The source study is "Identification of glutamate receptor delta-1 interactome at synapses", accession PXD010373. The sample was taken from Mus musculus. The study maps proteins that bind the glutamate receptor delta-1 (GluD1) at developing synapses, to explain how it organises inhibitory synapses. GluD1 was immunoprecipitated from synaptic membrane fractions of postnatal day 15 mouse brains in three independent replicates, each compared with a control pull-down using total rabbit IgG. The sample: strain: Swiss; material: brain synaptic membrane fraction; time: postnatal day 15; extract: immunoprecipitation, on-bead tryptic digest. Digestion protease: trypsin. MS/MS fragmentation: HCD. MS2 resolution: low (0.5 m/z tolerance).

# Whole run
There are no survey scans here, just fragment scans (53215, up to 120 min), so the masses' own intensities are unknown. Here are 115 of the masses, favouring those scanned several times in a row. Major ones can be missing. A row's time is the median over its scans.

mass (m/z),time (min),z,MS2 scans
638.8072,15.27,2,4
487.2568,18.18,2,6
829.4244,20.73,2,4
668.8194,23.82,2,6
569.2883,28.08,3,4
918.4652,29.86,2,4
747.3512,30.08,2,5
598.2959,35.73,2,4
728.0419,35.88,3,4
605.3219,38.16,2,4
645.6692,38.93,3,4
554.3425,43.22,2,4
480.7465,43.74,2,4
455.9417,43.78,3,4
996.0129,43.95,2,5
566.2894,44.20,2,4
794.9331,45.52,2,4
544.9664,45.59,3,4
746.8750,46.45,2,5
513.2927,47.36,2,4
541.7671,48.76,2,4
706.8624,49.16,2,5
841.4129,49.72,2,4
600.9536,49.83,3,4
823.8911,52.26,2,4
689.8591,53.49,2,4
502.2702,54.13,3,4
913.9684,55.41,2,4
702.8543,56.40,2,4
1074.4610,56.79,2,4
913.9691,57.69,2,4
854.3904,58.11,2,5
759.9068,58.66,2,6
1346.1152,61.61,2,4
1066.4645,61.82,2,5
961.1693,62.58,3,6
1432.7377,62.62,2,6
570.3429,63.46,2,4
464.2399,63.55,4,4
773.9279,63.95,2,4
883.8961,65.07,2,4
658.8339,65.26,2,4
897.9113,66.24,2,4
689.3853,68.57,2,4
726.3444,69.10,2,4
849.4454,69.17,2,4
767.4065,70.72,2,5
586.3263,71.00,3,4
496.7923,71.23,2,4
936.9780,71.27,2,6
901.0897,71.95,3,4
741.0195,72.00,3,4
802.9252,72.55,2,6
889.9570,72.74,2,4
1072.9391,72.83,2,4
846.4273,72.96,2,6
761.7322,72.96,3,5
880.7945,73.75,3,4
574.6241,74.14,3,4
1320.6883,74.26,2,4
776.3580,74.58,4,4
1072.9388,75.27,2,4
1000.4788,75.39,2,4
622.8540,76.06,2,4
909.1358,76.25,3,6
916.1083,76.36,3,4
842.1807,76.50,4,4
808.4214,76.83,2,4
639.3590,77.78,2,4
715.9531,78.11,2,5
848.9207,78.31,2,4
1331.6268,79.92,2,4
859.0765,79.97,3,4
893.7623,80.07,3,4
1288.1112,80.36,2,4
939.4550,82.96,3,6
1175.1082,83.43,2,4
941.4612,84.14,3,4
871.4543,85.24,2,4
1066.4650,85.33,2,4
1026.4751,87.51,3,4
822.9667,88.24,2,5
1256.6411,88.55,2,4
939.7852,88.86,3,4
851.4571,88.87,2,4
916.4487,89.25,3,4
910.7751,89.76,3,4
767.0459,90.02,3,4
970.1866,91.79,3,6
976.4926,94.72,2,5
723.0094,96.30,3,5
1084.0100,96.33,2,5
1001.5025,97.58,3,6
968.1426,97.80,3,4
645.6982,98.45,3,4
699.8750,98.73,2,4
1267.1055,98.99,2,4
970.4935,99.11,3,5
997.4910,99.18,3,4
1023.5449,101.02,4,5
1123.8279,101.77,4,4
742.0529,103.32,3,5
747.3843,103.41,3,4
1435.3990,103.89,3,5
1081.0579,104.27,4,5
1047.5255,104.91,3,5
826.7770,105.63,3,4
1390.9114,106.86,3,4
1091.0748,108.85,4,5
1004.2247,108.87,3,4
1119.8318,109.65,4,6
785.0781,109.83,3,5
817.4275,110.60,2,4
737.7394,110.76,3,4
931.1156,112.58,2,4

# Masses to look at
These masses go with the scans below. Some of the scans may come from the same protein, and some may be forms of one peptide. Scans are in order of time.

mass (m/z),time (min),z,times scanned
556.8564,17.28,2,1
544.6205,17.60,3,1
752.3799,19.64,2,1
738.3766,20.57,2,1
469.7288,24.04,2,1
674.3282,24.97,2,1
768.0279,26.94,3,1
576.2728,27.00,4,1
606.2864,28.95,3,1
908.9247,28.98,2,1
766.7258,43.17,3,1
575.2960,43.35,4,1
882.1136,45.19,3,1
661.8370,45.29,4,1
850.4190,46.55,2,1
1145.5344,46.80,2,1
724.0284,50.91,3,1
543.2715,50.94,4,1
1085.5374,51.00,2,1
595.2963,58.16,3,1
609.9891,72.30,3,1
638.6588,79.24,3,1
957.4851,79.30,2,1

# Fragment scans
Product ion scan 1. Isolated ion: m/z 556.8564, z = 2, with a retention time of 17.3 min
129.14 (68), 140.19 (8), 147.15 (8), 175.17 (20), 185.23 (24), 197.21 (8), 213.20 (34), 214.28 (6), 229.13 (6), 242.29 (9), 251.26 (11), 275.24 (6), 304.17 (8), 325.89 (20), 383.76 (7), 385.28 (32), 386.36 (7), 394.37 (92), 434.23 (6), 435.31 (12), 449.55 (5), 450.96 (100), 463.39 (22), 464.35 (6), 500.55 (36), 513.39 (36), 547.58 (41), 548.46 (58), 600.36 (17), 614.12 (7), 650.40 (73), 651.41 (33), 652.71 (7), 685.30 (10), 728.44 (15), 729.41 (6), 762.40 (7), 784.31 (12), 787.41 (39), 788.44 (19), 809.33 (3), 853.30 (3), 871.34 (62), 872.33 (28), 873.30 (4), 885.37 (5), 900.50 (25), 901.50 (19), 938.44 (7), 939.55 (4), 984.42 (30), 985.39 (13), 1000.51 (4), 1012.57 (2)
Fragment matches: y1 at 175.17, a2 at 185.23, b2 at 213.20, y5(2+) at 325.89, y3 at 385.28, y3+i at 386.36, y6(2+) at 394.37, a4 at 435.31, y7(2+) at 450.96, b4 at 463.39, b4+i at 464.35, y8(2+) at 500.55, y4 at 513.39, prec-H2O(2+) at 547.58, b5 at 600.36, y5 at 650.40, y5+i at 651.41, b6 at 728.44, b6+i at 729.41, y6 at 787.41, y6+i at 788.44, y7 at 900.50, b8 at 938.44, b8+i at 939.55
Hits: {"IVIHHKPLR": "firm"}
From: Rho guanine nucleotide exchange factor 26 (Arhgef26, D3YYY8)

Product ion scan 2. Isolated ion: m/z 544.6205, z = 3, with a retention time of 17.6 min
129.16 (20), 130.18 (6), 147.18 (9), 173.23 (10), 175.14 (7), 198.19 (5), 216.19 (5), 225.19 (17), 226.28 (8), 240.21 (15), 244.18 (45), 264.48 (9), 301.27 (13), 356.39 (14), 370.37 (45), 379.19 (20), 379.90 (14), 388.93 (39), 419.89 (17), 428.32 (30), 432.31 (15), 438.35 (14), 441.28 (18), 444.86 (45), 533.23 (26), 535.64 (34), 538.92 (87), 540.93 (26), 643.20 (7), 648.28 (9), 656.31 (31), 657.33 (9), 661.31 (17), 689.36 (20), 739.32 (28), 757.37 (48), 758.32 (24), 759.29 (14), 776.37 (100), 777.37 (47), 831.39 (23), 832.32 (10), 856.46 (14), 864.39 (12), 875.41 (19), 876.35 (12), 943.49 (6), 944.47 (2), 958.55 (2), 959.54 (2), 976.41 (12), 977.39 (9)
Fragment matches: a1 or y1-H2O at 129.16, y1 at 147.18, b7-H2O(2+) at 370.37, b7(2+) at 379.19, y6(2+) at 388.93, b8-H2O(2+) at 419.89, y3 at 432.31, y7(2+) at 438.35, b4 at 441.28, prec-H2O(3+) at 538.92, b6 at 656.31, b6+i at 657.33, y5 at 689.36, b7-H2O at 739.32, b7 at 757.37, y6 at 776.37, y6+i at 777.37, b8 at 856.46, y7 at 875.41, y7+i at 876.35, b9 at 943.49, b9+i at 944.47, y8 at 976.41, y8+i at 977.39
Hits: {"RNGLSQTVSQEERK": "firm"}
From: Rho guanine nucleotide exchange factor 26 (Arhgef26, D3YYY8)

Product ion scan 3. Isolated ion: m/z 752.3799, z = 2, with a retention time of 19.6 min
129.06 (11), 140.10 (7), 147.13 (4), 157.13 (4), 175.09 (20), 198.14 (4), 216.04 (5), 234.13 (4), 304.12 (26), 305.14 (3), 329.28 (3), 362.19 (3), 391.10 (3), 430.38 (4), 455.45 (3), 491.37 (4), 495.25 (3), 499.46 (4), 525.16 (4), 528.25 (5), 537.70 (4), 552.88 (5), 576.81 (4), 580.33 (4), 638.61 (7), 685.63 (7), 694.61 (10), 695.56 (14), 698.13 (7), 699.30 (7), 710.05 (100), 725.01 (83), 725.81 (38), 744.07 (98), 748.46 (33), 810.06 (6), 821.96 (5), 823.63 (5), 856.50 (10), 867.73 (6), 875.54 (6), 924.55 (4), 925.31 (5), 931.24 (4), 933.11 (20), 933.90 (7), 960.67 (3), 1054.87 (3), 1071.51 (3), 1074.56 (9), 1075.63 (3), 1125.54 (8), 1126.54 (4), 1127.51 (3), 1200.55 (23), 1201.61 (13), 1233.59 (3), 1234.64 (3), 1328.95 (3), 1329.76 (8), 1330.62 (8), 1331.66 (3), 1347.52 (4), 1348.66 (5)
Compared with scan 2, the neutral mass is about 128.09 Da lighter. The peaks in common include that scan's b8. Shifted by that mass: scan 2's b6 to 528.25 (b5 here), y3 to 304.12 (y2 here).
Fragment matches: a1 at 129.06, y1-H2O at 157.13, y1 at 175.09, y2 at 304.12, b5 at 528.25, b8 at 856.50, b10 at 1071.51, b11 at 1200.55, b11+i at 1201.61, y11 at 1233.59, b12 at 1329.76
Hits: {"RNGLSQTVSQEER": "firm"}
From: Rho guanine nucleotide exchange factor 26 (Arhgef26, D3YYY8)

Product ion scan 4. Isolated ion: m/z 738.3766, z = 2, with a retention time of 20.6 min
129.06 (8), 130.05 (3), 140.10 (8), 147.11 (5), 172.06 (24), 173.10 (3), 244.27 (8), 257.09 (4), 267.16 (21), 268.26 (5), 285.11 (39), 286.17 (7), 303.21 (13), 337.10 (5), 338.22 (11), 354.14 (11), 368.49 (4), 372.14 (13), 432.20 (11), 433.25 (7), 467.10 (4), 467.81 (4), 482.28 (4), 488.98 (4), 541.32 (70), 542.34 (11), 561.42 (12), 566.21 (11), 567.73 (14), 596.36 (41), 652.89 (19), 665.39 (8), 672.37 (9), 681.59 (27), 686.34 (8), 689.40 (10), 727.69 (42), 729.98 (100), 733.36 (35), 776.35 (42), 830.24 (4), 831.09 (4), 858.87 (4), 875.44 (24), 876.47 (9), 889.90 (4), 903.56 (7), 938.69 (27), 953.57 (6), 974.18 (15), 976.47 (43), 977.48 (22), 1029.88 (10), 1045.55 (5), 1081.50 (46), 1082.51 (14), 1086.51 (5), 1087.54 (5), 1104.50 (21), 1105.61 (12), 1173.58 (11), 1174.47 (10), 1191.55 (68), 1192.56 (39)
Relative to scan 2, this peptide measures about 156.10 Da lighter. The peaks in common include scan 2's y1, y3, y5, y6, y7 and y8. Shifted by that mass: that scan's b4 to 285.11 (b3 here).
Fragment matches: y1-H2O at 129.06, y1 at 147.11, b2 at 172.06, a3 at 257.09, b3-H2O at 267.16, b3 at 285.11, y2 at 303.21, b4-H2O at 354.14, b4 at 372.14, y3 at 432.20, b5-H2O at 482.28, y4 at 561.42, y10(2+) at 596.36, y11(2+) at 652.89, b12(2+) at 665.39, y12(2+) at 681.59, y5 at 689.40, y6 at 776.35, y7 at 875.44, y7+i at 876.47, y8 at 976.47, y8+i at 977.48, y9-H2O at 1086.51, y9 at 1104.50, y9+i at 1105.61, b11 or y10-H2O at 1173.58, y10 at 1191.55, y10+i at 1192.56
Hits: {"NGLSQTVSQEERK": "firm"}
From: Rho guanine nucleotide exchange factor 26 (Arhgef26, D3YYY8)

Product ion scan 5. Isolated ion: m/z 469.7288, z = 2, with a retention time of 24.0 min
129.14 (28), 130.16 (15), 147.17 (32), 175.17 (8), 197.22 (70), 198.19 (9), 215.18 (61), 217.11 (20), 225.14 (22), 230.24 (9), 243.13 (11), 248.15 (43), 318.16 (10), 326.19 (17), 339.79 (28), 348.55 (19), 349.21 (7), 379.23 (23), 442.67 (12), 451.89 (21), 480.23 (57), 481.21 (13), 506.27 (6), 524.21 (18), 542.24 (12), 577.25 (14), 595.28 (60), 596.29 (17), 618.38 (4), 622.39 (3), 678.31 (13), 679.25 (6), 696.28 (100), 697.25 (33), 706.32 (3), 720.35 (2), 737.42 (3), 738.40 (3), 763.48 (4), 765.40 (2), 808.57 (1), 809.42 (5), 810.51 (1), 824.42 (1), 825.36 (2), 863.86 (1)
Fragment matches: y1-H2O at 129.14, y1 at 147.17, a2 at 215.18, b2-H2O at 225.14, y2-H2O at 230.24, b2 at 243.13, y2 at 248.15, b3-H2O at 326.19, y6-H2O(2+) at 339.79, y3 at 379.23, y4 at 480.23, y4+i at 481.21, b5-H2O at 542.24, y5-H2O at 577.25, y5 at 595.28, y5+i at 596.29, y6-H2O at 678.31, y6 at 696.28, y6+i at 697.25, y7 at 809.42, y7+i at 810.51
Hits: {"ELTDTMTK": "firm"}
From: Rho guanine nucleotide exchange factor 26 (Arhgef26, D3YYY8)

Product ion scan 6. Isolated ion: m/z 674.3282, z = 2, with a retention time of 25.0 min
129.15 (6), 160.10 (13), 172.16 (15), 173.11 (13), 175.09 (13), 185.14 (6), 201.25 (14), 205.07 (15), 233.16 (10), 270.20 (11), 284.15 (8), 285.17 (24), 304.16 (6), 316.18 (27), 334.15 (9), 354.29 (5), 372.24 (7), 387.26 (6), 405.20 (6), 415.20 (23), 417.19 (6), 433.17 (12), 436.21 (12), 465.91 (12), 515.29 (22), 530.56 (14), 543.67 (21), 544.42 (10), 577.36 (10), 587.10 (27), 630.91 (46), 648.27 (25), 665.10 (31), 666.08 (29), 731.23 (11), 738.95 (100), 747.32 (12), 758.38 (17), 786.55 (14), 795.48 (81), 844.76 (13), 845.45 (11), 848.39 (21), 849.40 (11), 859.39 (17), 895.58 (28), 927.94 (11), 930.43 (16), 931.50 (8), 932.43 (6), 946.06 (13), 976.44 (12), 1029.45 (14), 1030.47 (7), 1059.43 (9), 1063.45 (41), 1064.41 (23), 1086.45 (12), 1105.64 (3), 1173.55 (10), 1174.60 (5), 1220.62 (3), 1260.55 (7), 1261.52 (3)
Against scan 4, this peptide measures about 128.10 Da lighter. Recurring here: scan 4's b2, b3 and b4. Moved by the same mass: scan 4's y2 to 175.09 (y1 here), y3 to 304.16 (y2 here), y4 to 433.17 (y3 here), y6 to 648.27 (y5 here), y7 to 747.32 (y6 here).
Fragment matches: b2 at 172.16, y1 at 175.09, b3 at 285.17, y2 at 304.16, b4-H2O at 354.29, b4 at 372.24, y3-H2O at 415.20, y3 at 433.17, y5 at 648.27, prec-H2O(2+) at 665.10, y6 at 747.32, y7 at 848.39, y7+i at 849.40, y8 at 976.44, y9 at 1063.45, y9+i at 1064.41, b11 at 1173.55, b11+i at 1174.60
Hits: {"NGLSQTVSQEER": "firm"}
From: Rho guanine nucleotide exchange factor 26 (Arhgef26, D3YYY8)

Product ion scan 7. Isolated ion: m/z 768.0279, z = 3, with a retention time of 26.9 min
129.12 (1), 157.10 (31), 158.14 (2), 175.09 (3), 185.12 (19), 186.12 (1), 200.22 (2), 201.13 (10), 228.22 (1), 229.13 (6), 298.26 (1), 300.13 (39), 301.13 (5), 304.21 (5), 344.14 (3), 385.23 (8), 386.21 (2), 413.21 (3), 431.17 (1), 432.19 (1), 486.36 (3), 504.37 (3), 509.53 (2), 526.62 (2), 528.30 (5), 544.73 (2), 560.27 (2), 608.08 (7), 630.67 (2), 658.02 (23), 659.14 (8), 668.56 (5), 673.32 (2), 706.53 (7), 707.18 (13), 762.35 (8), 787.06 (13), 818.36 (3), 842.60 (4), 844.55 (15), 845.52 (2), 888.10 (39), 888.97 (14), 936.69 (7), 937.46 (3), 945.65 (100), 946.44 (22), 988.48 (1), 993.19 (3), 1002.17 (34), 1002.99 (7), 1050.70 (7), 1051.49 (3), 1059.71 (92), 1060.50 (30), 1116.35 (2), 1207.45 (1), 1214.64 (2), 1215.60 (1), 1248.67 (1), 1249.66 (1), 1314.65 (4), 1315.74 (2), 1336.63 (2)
Fragment matches: a2 or y1-H2O at 157.10, y1 at 175.09, b2 at 185.12, b3 at 300.13, y2 at 304.21, a4 at 385.23, b4 at 413.21, y4-H2O at 486.36, y4 at 504.37, b5 at 528.30, b11(2+) at 608.08, y11(2+) at 658.02, y17(3+) at 668.56, b13(2+) at 707.18, prec-H2O(3+) at 762.35, y13(2+) at 787.06, y14(2+) at 844.55, y15(2+) at 888.10, y16(2+) at 945.65, y17(2+) at 1002.17, y18(2+) at 1059.71, y11 at 1314.65, y11+i at 1315.74
Hits: {"ALDIDSDEEPEAKEQKAEER": "firm"}
From: Rho guanine nucleotide exchange factor 26 (Arhgef26, D3YYY8)

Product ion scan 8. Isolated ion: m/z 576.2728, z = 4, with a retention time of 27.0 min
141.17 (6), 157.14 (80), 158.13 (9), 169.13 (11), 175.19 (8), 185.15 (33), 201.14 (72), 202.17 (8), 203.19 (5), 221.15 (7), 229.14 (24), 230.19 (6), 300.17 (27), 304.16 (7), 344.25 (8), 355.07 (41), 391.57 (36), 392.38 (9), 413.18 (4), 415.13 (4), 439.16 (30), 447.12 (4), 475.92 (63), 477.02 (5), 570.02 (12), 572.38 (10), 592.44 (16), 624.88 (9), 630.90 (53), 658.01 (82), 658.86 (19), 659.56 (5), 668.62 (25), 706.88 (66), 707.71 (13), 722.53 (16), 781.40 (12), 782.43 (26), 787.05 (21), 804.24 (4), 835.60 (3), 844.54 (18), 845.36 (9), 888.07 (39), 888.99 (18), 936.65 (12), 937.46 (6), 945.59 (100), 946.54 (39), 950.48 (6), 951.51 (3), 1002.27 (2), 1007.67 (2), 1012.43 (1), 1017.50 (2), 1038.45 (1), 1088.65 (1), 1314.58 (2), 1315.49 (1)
The same neutral mass as scan 7, at another charge and at about the same time. Shared peaks include that scan's y2, y11, y11(2+), y13(2+), y14(2+), y15(2+), y16(2+) and y17(3+).
Fragment matches: a2 or y1-H2O at 157.14, y1 at 175.19, b2 at 185.15, b3 at 300.17, y2 at 304.16, b4 at 413.18, y3-H2O at 415.13, y11(3+) at 439.16, y15(3+) at 592.44, y16(3+) at 630.90, y11(2+) at 658.01, y17(3+) at 668.62, y18(3+) at 706.88, y12(2+) at 722.53, y13(2+) at 787.05, y14(2+) at 844.54, y15(2+) at 888.07, y16-H2O(2+) at 936.65, y16(2+) at 945.59, y8 at 1017.50, y9 at 1088.65, y11 at 1314.58, y11+i at 1315.49
Hits: {"ALDIDSDEEPEAKEQKAEER": "firm"}
From: Rho guanine nucleotide exchange factor 26 (Arhgef26, D3YYY8)

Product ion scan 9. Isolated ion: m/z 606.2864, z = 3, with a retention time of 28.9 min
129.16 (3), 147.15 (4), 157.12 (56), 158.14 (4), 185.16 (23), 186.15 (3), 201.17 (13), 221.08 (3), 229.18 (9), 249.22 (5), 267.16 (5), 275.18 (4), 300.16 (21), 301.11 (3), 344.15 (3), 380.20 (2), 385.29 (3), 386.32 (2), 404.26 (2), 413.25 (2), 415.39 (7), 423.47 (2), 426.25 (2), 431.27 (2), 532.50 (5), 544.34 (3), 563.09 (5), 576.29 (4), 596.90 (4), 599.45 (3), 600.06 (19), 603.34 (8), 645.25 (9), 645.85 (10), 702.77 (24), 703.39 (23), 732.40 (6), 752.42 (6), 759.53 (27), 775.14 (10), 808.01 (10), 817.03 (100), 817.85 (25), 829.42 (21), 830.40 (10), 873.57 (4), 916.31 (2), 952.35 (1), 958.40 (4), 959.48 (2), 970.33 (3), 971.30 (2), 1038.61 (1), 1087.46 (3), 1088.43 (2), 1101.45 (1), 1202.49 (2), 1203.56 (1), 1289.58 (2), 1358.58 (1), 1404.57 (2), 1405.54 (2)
Compared with scan 7, the neutral mass is about 485.22 Da lighter. Recurring here: that scan's b2, b3 and b4. Moved by the same mass, divided by the ion's charge: that scan's y11 to 829.42 (y7 here), y11(2+) to 415.39 (y7(2+) here), y13(2+) to 544.34 (y9(2+) here), y15(2+) to 645.25 (y11(2+) here), y16(2+) to 702.77 (y12(2+) here).
Fragment matches: y1 at 147.15, a2 at 157.12, b2 at 185.16, y2 at 275.18, b3 at 300.16, a4 at 385.29, y3 at 404.26, b4 at 413.25, y7(2+) at 415.39, y9(2+) at 544.34, y5 at 603.34, y11(2+) at 645.25, y12(2+) at 702.77, y6 at 732.40, y13(2+) at 759.53, y14-H2O(2+) at 808.01, y14(2+) at 817.03, y7 at 829.42, y7+i at 830.40, y15(2+) at 873.57, y8 at 958.40, y8+i at 959.48, b9-H2O at 970.33, y9 at 1087.46, y9+i at 1088.43, y10 at 1202.49, y10+i at 1203.56, y11 at 1289.58, y12 at 1404.57, y12+i at 1405.54
Hits: {"ALDIDSDEEPEAKEQK": "firm"}
From: Rho guanine nucleotide exchange factor 26 (Arhgef26, D3YYY8)

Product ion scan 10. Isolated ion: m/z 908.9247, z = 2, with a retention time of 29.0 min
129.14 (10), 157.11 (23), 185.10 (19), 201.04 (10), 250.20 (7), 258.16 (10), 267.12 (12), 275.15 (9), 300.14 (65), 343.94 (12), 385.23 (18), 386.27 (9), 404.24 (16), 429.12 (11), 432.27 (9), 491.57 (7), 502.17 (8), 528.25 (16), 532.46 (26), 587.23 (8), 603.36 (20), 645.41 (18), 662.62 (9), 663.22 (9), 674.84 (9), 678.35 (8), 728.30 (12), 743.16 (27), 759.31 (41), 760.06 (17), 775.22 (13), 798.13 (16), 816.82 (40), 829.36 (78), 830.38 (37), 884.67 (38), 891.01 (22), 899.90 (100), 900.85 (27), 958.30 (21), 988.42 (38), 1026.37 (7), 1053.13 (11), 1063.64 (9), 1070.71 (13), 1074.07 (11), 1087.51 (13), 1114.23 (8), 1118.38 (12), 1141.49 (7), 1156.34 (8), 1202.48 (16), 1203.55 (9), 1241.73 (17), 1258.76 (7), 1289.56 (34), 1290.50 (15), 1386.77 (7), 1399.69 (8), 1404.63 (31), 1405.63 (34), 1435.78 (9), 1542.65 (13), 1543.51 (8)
The same neutral mass as scan 9, in a different charge state and at about the same time. Shared peaks include that scan's y7, y9, y10, y11, y11(2+), y12, y13(2+) and y14(2+).
Fragment matches: y1-H2O at 129.14, a2 at 157.11, b2 at 185.10, y2-NH3 at 258.16, y2 at 275.15, b3 at 300.14, a4 at 385.23, y3 at 404.24, b5 at 528.25, y4 at 532.46, a6 at 587.23, y5 at 603.36, y11(2+) at 645.41, y13(2+) at 759.31, y14(2+) at 816.82, y7 at 829.36, y7+i at 830.38, prec-H2O(2+) at 899.90, b9 at 988.42, y9 at 1087.51, y10 at 1202.48, y10+i at 1203.55, y11 at 1289.56, y11+i at 1290.50, y12-H2O at 1386.77, y12 at 1404.63, b14 at 1542.65, b14+i at 1543.51
Hits: {"ALDIDSDEEPEAKEQK": "firm"}
From: Rho guanine nucleotide exchange factor 26 (Arhgef26, D3YYY8)

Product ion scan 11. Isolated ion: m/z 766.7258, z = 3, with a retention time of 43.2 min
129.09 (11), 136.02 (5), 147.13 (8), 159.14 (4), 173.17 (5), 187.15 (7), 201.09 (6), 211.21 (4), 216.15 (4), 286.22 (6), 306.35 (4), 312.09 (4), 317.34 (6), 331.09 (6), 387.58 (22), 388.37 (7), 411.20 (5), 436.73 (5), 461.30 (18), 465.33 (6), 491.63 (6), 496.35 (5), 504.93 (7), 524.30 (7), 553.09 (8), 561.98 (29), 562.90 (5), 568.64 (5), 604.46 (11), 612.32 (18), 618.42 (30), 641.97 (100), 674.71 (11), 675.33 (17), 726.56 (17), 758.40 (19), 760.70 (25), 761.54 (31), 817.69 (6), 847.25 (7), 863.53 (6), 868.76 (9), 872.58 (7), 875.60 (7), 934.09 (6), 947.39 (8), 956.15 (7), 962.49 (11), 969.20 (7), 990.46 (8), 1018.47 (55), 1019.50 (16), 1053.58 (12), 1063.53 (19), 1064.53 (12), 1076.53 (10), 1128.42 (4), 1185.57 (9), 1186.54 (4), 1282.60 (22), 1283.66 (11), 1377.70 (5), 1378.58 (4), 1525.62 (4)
Fragment matches: y1-H2O at 129.09, y1 at 147.13, immonium W at 159.14, b5(2+) at 331.09, b7(2+) at 461.30, b8(2+) at 504.93, b4 at 524.30, b9(2+) at 561.98, b10(2+) at 618.42, b17(3+) at 675.33, b12(2+) at 726.56, prec-H2O(3+) at 760.70, prec-NH3(3+) at 761.54, b14(2+) at 868.76, y8 at 962.49, b16(2+) at 969.20, b8-H2O at 990.46, y9 at 1063.53, y9+i at 1064.53, b18(2+) at 1076.53, y12 at 1377.70, y12+i at 1378.58
Hits: {"TERHHLFSNITDVWEASKK": "firm"}
From: Rho guanine nucleotide exchange factor 26 (Arhgef26, D3YYY8)

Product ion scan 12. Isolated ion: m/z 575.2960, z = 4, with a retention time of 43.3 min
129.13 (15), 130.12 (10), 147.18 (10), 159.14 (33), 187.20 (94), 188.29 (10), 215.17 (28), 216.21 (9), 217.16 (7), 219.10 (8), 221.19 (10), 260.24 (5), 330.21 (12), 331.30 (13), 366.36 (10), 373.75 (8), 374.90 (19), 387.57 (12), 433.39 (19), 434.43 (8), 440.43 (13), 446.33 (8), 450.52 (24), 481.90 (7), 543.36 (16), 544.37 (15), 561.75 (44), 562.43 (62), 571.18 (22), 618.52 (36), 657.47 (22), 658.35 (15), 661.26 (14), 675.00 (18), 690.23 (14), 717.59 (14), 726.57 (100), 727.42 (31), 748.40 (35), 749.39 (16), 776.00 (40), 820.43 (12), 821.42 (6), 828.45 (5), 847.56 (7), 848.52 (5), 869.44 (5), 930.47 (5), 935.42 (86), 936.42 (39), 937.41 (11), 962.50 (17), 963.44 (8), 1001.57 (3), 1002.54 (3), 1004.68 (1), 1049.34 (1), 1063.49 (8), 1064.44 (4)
Same neutral mass as scan 11, at another charge and at about the same time. Shared peaks include that scan's b5(2+), b9(2+), b10(2+), b12(2+), y1, y8 and y9.
Fragment matches: y1-H2O at 129.13, y1 at 147.18, immonium W at 159.14, b5(2+) at 331.30, y6(2+) or b9(3+) at 374.90, y4 at 433.39, b11(3+) at 446.33, y8(2+) at 481.90, b9(2+) at 561.75, y5 at 562.43, prec-H2O(4+) at 571.18, b10(2+) at 618.52, b5 at 661.26, y17(3+) at 690.23, b12-H2O(2+) at 717.59, b12(2+) at 726.57, y6 at 748.40, y6+i at 749.39, b13(2+) at 776.00, y7 at 847.56, y7+i at 848.52, y8 at 962.50, y8+i at 963.44, y9 at 1063.49, y9+i at 1064.44
Hits: {"TERHHLFSNITDVWEASKK": "firm"}
From: Rho guanine nucleotide exchange factor 26 (Arhgef26, D3YYY8)

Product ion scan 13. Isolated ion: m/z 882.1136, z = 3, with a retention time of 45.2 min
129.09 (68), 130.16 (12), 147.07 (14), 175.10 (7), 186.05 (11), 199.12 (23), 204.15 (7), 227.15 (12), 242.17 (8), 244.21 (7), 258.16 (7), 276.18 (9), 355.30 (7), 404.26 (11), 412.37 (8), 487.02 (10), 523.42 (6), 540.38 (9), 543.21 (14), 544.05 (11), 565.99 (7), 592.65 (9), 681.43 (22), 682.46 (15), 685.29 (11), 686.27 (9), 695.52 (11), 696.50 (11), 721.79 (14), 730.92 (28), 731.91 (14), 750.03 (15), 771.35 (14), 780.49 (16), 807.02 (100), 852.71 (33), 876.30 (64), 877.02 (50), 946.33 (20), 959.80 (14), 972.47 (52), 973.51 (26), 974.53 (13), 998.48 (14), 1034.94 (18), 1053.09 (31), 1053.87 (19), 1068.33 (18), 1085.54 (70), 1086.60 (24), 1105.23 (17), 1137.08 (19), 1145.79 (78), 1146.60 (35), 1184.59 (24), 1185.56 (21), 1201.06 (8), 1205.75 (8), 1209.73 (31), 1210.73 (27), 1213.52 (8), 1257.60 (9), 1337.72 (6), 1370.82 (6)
Fragment matches: y1-H2O at 129.09, y1 at 147.07, a2 at 199.12, b2 at 227.15, y2-H2O at 258.16, y2 at 276.18, b3 at 355.30, y3 at 404.26, b4 at 412.37, y7(2+) at 487.02, b5-NH3 at 523.42, b5 at 540.38, y8(2+) or y13(3+) at 543.21, y5 or b7-NH3 at 681.43, y11(2+) at 685.29, b13(2+) at 695.52, b14(2+) at 730.92, y12(2+) at 750.03, b15-H2O(2+) at 771.35, b15(2+) at 780.49, y21(3+) at 807.02, prec-H2O(3+) at 876.30, y7 at 972.47, y7+i at 973.51, y18(2+) at 1053.09, y8 at 1085.54, y8+i at 1086.60, y20(2+) at 1145.79, y9 at 1184.59, y9+i at 1185.56, y21-NH3(2+) or y21-H2O(2+) at 1201.06, y21(2+) at 1209.73
Hits: {"ILKGQGTFDGEENAVLYQNYKEK": "firm"}
From: Rho guanine nucleotide exchange factor 26 (Arhgef26, D3YYY8)

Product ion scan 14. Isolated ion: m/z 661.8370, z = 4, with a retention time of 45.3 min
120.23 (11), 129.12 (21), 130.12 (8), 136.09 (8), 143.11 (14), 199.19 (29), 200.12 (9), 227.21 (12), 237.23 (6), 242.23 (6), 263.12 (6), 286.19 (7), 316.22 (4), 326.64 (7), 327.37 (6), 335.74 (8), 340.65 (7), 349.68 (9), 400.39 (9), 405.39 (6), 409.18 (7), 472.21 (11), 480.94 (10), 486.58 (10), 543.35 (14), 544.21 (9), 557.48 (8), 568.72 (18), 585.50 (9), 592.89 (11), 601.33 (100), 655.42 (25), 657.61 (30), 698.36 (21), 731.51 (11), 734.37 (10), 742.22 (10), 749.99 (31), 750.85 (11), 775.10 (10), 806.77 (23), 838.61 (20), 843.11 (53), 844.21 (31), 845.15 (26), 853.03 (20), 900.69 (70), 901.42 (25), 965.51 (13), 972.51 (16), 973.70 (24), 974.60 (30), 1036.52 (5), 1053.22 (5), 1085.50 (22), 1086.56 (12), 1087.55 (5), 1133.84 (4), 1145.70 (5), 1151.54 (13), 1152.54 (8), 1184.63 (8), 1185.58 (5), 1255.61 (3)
The same neutral mass as scan 13, at another charge and at about the same time. Shared peaks include scan 13's b2, y7, y8, y9, y12(2+), y18(2+), y20(2+) and y21(3+).
Fragment matches: immonium F at 120.23, y1-H2O at 129.12, immonium Y at 136.09, a2 at 199.19, b2 at 227.21, a3 at 327.37, b7(2+) at 349.68, y6(2+) at 405.39, b9(2+) at 480.94, y8(2+) or y13(3+) at 543.35, y9(2+) at 592.89, prec-H2O(4+) at 657.61, b7 at 698.36, y12(2+) at 749.99, y21(3+) at 806.77, y14(2+) at 843.11, y15(2+) at 900.69, y7 at 972.51, b18-H2O(2+) or y16(2+) at 973.70, y18(2+) at 1053.22, y8 at 1085.50, y8+i at 1086.56, y20(2+) at 1145.70, y9 at 1184.63, y9+i at 1185.58, y10 at 1255.61
Hits: {"ILKGQGTFDGEENAVLYQNYKEK": "firm"}
From: Rho guanine nucleotide exchange factor 26 (Arhgef26, D3YYY8)

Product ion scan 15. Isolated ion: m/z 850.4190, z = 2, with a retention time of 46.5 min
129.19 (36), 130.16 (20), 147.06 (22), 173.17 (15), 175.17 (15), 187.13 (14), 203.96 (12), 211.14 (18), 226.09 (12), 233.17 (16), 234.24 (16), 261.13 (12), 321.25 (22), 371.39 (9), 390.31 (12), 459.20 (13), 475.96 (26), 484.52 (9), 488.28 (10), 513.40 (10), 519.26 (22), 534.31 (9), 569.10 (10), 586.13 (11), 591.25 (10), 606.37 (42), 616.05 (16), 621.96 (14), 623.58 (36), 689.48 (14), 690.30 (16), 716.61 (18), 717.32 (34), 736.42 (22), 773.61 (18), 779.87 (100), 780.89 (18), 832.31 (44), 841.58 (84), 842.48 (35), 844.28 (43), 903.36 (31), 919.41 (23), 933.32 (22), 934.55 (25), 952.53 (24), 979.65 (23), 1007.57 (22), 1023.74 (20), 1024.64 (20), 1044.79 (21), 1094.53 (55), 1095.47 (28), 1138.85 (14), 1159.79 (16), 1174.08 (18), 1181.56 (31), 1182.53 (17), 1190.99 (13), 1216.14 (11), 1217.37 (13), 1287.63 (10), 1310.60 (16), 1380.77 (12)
Fragment matches: a1 at 129.19, y1 at 147.06, b2-NH3 at 211.14, y3 at 321.25, b5 at 513.40, y5 at 519.26, y6 at 606.37, a7 at 689.48, b7 at 717.32, b8 at 832.31, prec-H2O(2+) at 841.58, b9 at 979.65, b10 at 1094.53, b10+i at 1095.47, b11 at 1181.56, b11+i at 1182.53
Hits: {"RAVVSGFDFDSPTSSK": "firm"}
From: Rho guanine nucleotide exchange factor 26 (Arhgef26, D3YYY8)

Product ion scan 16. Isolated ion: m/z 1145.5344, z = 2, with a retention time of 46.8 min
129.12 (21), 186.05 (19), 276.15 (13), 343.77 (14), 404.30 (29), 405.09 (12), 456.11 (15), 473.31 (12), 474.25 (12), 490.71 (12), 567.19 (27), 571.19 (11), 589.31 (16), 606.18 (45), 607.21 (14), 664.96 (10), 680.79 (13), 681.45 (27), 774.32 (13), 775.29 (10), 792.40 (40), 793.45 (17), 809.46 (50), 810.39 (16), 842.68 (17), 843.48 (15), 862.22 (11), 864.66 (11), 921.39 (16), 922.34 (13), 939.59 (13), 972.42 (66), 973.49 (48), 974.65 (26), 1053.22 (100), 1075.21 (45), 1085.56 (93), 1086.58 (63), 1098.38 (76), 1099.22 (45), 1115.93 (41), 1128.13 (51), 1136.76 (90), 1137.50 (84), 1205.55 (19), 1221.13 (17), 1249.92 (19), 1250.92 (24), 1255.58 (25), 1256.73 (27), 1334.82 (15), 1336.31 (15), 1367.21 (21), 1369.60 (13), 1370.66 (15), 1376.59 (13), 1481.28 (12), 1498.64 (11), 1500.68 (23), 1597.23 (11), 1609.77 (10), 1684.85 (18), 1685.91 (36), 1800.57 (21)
Relative to scan 14, this peptide measures about 354.26 Da lighter. The peaks in common include that scan's y7, y8, y10 and y18(2+).
Fragment matches: y1-H2O at 129.12, b2 at 186.05, y2 at 276.15, y3 at 404.30, b5-H2O at 473.31, b5-NH3 at 474.25, y4 at 567.19, b6-NH3 at 589.31, b6 at 606.18, b6+i at 607.21, y5 at 681.45, b8-H2O at 774.32, b8 at 792.40, b8+i at 793.45, y6 at 809.46, y6+i at 810.39, b9 at 921.39, y7 at 972.42, y7+i at 973.49, y18(2+) at 1053.22, y8 at 1085.56, y8+i at 1086.58, prec-H2O(2+) at 1136.76, prec-NH3(2+) at 1137.50, b12 at 1205.55, y10 at 1255.58, y11 at 1369.60, y12 at 1498.64, b15 at 1609.77, y14 at 1684.85
Hits: {"GQGTFDGEENAVLYQNYKEK": "firm"}
From: Rho guanine nucleotide exchange factor 26 (Arhgef26, D3YYY8)

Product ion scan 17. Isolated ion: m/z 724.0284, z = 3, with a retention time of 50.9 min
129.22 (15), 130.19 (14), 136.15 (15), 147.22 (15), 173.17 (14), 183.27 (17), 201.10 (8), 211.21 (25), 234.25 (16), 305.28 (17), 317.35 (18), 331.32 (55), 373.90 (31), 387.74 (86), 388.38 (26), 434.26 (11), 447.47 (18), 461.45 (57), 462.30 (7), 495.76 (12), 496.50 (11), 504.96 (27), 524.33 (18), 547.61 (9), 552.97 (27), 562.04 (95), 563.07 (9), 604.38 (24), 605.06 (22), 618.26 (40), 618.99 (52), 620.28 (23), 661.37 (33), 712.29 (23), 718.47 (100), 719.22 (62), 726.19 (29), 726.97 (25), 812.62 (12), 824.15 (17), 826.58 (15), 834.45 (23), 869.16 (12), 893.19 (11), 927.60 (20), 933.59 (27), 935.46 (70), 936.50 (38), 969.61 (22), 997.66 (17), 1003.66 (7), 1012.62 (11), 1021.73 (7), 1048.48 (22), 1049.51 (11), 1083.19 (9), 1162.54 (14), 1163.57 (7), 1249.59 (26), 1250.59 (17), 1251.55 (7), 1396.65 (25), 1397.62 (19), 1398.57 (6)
Against scan 12, the neutral mass is about 128.09 Da lighter. The peaks in common include scan 12's b5, b5(2+), b9(2+), b10(2+) and y1. Moved by the same mass: scan 12's y4 to 305.28 (y3 here), y5 to 434.26 (y4 here), y6 to 620.28 (y5 here), y7 to 719.22 (y6 here), y8 to 834.45 (y7 here).
Fragment matches: y1 at 147.22, y2 at 234.25, y3 at 305.28, b5(2+) at 331.32, b6(2+) at 387.74, y4 at 434.26, b7(2+) at 461.45, b8(2+) at 504.96, b4 at 524.33, b9-H2O(2+) at 552.97, b9(2+) at 562.04, b10(2+) at 618.26, y5 at 620.28, b5 at 661.37, y6 at 719.22, y14(2+) at 824.15, y7 at 834.45, b14(2+) at 869.16, b15(2+) at 933.59, y8 at 935.46, y8+i at 936.50, b17-H2O(2+) at 1003.66, b17(2+) at 1012.62, y9 at 1048.48, y9+i at 1049.51, y10 at 1162.54, y10+i at 1163.57, y11 at 1249.59, y11+i at 1250.59, y12 at 1396.65, y12+i at 1397.62
Hits: {"TERHHLFSNITDVWEASK": "firm"}
From: Rho guanine nucleotide exchange factor 26 (Arhgef26, D3YYY8)

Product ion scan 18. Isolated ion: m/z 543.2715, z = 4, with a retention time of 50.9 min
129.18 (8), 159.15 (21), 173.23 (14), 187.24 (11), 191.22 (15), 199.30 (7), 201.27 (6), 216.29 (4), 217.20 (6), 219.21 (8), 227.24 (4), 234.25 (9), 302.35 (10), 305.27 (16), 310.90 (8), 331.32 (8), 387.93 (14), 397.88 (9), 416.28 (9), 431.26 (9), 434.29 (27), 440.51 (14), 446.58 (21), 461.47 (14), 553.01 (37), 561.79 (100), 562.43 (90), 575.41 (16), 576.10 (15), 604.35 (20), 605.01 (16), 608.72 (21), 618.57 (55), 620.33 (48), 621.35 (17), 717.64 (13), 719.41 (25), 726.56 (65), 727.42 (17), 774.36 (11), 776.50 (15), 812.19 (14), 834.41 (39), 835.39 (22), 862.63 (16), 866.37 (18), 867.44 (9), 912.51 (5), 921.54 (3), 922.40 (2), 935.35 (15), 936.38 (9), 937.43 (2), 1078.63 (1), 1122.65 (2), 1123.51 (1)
Same neutral mass as scan 17, in a different charge state and at about the same time. Recurring here: that scan's b10(2+), y2, y3, y4, y5, y6, y7 and y8.
Fragment matches: y1-H2O at 129.18, immonium W at 159.15, y2-H2O at 216.29, y2-NH3 at 217.20, y2 at 234.25, y3 at 305.27, y5(2+) at 310.90, b5(2+) at 331.32, b6(2+) at 387.93, y4-H2O at 416.28, y4 at 434.29, b11(3+) at 446.58, b7(2+) at 461.47, b9-H2O(2+) at 553.01, b9(2+) at 561.79, b10(2+) at 618.57, y5 at 620.33, y5+i at 621.35, y6 at 719.41, b12(2+) at 726.56, b6 at 774.36, y7 at 834.41, y7+i at 835.39, b7 at 921.54, y8 at 935.35, y8+i at 936.38, b9 at 1122.65, b9+i at 1123.51
Hits: {"TERHHLFSNITDVWEASK": "firm"}
From: Rho guanine nucleotide exchange factor 26 (Arhgef26, D3YYY8)

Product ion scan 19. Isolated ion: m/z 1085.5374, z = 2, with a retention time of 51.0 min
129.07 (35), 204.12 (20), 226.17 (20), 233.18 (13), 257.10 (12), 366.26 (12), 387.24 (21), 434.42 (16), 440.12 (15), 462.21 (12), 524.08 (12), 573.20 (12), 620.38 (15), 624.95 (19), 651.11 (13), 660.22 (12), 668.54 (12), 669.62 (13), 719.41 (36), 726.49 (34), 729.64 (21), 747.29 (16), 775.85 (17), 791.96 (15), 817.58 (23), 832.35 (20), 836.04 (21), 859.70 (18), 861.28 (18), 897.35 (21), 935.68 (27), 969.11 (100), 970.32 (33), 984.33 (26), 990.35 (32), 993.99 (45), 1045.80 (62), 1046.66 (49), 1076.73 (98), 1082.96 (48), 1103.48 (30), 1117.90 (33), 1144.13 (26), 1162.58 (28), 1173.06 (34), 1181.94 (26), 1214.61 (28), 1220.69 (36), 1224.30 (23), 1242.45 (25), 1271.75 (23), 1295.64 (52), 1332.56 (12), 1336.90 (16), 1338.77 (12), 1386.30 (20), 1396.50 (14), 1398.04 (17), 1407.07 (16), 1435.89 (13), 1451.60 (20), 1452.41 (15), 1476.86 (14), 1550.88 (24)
The same neutral mass as scan 17, in a different charge state and at about the same time. The peaks in common include that scan's b4, y4, y5, y6, y8, y10 and y12.
Fragment matches: y1-H2O at 129.07, b3 at 387.24, y4 at 434.42, b4 at 524.08, y5 at 620.38, y6 at 719.41, b12(2+) at 726.49, y8 at 935.68, b16(2+) at 969.11, b8-H2O at 990.35, prec-H2O(2+) at 1076.73, y10 at 1162.58, b11 at 1336.90, y12 at 1396.50, b12 at 1451.60, b12+i at 1452.41, b13 at 1550.88
Hits: {"TERHHLFSNITDVWEASK": "firm"}
From: Rho guanine nucleotide exchange factor 26 (Arhgef26, D3YYY8)

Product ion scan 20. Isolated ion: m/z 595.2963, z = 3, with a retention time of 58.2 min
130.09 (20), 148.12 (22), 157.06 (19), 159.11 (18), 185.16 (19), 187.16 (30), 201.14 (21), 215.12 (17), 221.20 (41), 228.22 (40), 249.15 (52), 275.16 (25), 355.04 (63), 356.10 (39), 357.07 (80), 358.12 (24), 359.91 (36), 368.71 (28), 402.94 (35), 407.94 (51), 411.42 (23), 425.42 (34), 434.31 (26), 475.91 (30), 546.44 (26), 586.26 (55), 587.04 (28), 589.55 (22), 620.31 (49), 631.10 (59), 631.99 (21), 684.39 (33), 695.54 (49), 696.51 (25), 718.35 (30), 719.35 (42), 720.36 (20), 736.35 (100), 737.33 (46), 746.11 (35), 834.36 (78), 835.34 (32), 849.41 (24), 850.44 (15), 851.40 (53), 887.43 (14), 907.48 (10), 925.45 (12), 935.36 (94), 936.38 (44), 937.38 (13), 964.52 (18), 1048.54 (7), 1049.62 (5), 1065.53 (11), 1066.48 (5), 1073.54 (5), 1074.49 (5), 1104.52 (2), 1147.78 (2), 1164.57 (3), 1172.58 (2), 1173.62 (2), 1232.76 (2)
Compared with scan 18, the neutral mass is about 386.19 Da lighter. Recurring here: that scan's y4, y5, y6, y7 and y8. Moved by the same mass, divided by the ion's charge: that scan's b9 to 736.35 (b6 here), b9(2+) to 368.71 (b6(2+) here), b10(2+) to 425.42 (b7(2+) here).
Fragment matches: y1-NH3 at 130.09, immonium W at 159.11, b2 at 275.16, b6(2+) at 368.71, b7(2+) at 425.42, y4 at 434.31, b8(2+) at 475.91, prec-H2O(3+) at 589.55, y5 at 620.31, b6-H2O at 718.35, y6 at 719.35, y6+i at 720.36, b6 at 736.35, b6+i at 737.33, y7 at 834.36, y7+i at 835.34, b7 at 849.41, b7+i at 850.44, y8 at 935.36, y8+i at 936.38, y9 at 1048.54, y9+i at 1049.62, b9 at 1065.53, b9+i at 1066.48, b10 at 1164.57
Hits: {"HHLFSNITDVWEASK": "firm"}
From: Rho guanine nucleotide exchange factor 26 (Arhgef26, D3YYY8)

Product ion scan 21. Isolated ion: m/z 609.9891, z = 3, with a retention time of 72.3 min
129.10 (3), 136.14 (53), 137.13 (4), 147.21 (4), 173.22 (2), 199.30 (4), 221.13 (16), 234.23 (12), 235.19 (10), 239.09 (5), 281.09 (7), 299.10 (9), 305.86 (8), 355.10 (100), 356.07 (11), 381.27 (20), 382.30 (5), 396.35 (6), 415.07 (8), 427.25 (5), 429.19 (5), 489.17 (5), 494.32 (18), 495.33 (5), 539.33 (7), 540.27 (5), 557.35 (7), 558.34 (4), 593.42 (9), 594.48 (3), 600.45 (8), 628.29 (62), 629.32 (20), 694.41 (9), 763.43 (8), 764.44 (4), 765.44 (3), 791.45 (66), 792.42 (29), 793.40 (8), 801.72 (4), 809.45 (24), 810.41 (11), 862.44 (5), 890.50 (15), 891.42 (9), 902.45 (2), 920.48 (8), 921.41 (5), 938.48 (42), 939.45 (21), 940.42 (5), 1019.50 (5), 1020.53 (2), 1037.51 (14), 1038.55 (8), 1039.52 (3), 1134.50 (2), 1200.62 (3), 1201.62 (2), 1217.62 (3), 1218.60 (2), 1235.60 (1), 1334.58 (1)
Fragment matches: immonium Y at 136.14, y1 at 147.21, y2 at 234.23, b6-H2O(2+) at 305.86, y3 at 381.27, y3+i at 382.30, y4 at 494.32, y4+i at 495.33, b5-H2O at 539.33, b5 at 557.35, y5 at 593.42, y5+i at 594.48, b6 at 628.29, b6+i at 629.32, y6 at 694.41, a7 at 763.43, b7 at 791.45, y7 at 809.45, y7+i at 810.41, b8 at 890.50, b8+i at 891.42, y8-H2O at 920.48, y8-H2O+i at 921.41, y8 at 938.48, y8+i at 939.45, b9 at 1019.50, y9 at 1037.51, y9+i at 1038.55, b10 at 1134.50, y10 at 1200.62, y10+i at 1201.62, b11-H2O at 1217.62, b11 at 1235.60, b12 at 1334.58
Hits: {"RGELTAYVEDTVLFSK": "firm"}
From: Rho guanine nucleotide exchange factor 26 (Arhgef26, D3YYY8)

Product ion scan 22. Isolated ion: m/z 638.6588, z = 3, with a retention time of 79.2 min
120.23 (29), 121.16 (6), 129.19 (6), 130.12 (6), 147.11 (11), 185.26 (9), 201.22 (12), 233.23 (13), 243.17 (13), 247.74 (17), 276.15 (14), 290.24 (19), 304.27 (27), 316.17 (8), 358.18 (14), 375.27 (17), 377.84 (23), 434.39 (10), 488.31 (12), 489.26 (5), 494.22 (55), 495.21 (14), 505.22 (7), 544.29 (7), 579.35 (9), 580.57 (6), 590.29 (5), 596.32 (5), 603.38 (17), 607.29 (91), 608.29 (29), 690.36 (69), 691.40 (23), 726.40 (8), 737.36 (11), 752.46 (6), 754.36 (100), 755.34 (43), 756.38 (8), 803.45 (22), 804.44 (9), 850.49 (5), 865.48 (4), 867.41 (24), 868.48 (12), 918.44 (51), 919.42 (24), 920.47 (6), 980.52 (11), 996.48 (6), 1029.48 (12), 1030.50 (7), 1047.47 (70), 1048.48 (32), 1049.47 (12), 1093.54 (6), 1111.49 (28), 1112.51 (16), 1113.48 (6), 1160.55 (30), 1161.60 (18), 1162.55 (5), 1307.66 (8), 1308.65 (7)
Fragment matches: y1-H2O at 129.19, y1 at 147.11, b4(2+) at 247.74, y2 at 276.15, b5(2+) at 304.27, y3-NH3 at 358.18, y3 at 375.27, b6(2+) at 377.84, b7(2+) at 434.39, y4 at 488.31, y4+i at 489.26, b4 at 494.22, b4+i at 495.21, b5-NH3 at 590.29, y5 at 603.38, b5 at 607.29, b5+i at 608.29, y6 at 690.36, y6+i at 691.40, a6 at 726.40, b6-NH3 at 737.36, b6 at 754.36, b6+i at 755.34, y7 at 803.45, y7+i at 804.44, b7-NH3 at 850.49, b7 at 867.41, b7+i at 868.48, y8 at 918.44, y8+i at 919.42, b8 at 996.48, y9-H2O at 1029.48, y9 at 1047.47, y9+i at 1048.48, b9-H2O at 1093.54, b9 at 1111.49, b9+i at 1112.51, y10 at 1160.55, y10+i at 1161.60, y11 at 1307.66, y11+i at 1308.65
Hits: {"HQNNIFIEDISDIVEK": "firm"}
From: Rho guanine nucleotide exchange factor 26 (Arhgef26, D3YYY8)

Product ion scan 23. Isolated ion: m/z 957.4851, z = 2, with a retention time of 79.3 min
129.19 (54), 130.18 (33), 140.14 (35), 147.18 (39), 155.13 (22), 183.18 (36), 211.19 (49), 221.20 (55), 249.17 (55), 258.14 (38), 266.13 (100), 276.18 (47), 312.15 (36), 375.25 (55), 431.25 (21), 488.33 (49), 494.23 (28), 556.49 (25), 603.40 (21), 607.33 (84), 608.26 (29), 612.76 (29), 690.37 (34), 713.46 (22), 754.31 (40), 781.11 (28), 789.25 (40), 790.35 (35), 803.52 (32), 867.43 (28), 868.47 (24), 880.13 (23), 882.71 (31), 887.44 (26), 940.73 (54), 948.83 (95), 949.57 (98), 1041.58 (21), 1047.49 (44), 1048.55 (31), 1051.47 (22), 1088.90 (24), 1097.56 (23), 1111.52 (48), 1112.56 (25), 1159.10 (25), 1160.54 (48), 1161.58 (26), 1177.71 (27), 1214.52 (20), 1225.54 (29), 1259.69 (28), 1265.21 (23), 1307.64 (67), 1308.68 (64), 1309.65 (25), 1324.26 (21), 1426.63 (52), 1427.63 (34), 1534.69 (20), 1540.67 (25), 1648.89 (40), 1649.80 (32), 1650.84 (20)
The same neutral mass as scan 22, at another charge and at about the same time. The peaks in common include that scan's y3, y4, y5, y6, y7, y9, y10 and y11.
Fragment matches: y1-H2O at 129.19, y1 at 147.18, b2-NH3 at 249.17, b2 at 266.13, y2 at 276.18, y3 at 375.25, y4 at 488.33, b4 at 494.23, b9(2+) at 556.49, y5 at 603.40, b5 at 607.33, b5+i at 608.26, b10(2+) at 612.76, y6 at 690.37, b6 at 754.31, y7 at 803.52, b7 at 867.43, y15-H2O(2+) at 880.13, prec-H2O(2+) at 948.83, y9 at 1047.49, y9+i at 1048.55, b9 at 1111.52, b9+i at 1112.56, y10 at 1160.54, y10+i at 1161.58, y11 at 1307.64, y11+i at 1308.68, b12 at 1426.63, b12+i at 1427.63, y13 at 1534.69, y14 at 1648.89, y14+i at 1649.80
Hits: {"HQNNIFIEDISDIVEK": "firm"}
From: Rho guanine nucleotide exchange factor 26 (Arhgef26, D3YYY8)

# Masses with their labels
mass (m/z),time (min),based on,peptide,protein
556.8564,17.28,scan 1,IVIHHKPLR,Arhgef26
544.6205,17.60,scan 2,RNGLSQTVSQEERK,Arhgef26
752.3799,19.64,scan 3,RNGLSQTVSQEER,Arhgef26
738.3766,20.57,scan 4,NGLSQTVSQEERK,Arhgef26
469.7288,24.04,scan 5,ELTDTMTK,Arhgef26
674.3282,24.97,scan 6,NGLSQTVSQEER,Arhgef26
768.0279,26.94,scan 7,ALDIDSDEEPEAKEQKAEER,Arhgef26
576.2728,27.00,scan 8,ALDIDSDEEPEAKEQKAEER,Arhgef26
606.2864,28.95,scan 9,ALDIDSDEEPEAKEQK,Arhgef26
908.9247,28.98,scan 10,ALDIDSDEEPEAKEQK,Arhgef26
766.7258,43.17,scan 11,TERHHLFSNITDVWEASKK,Arhgef26
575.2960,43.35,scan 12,TERHHLFSNITDVWEASKK,Arhgef26
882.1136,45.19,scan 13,ILKGQGTFDGEENAVLYQNYKEK,Arhgef26
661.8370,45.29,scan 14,ILKGQGTFDGEENAVLYQNYKEK,Arhgef26
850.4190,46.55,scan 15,RAVVSGFDFDSPTSSK,Arhgef26
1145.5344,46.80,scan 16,GQGTFDGEENAVLYQNYKEK,Arhgef26
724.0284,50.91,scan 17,TERHHLFSNITDVWEASK,Arhgef26
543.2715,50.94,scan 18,TERHHLFSNITDVWEASK,Arhgef26
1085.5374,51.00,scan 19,TERHHLFSNITDVWEASK,Arhgef26
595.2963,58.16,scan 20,HHLFSNITDVWEASK,Arhgef26
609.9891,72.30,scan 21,RGELTAYVEDTVLFSK,Arhgef26
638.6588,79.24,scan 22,HQNNIFIEDISDIVEK,Arhgef26
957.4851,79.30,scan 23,HQNNIFIEDISDIVEK,Arhgef26

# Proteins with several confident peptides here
- Scans 1, 2, 3, 4, 5, 6, 7, 8, 9, 10, 11, 12, 13, 14, 15, 16, 17, 18, 19, 20, 21, 22 and 23: 16 peptides of Rho guanine nucleotide exchange factor 26 (Arhgef26, D3YYY8). These scans cover residues 317-332, 362-413, 424-437, 468-494, 503-518 and 657-672 of its 869 residues.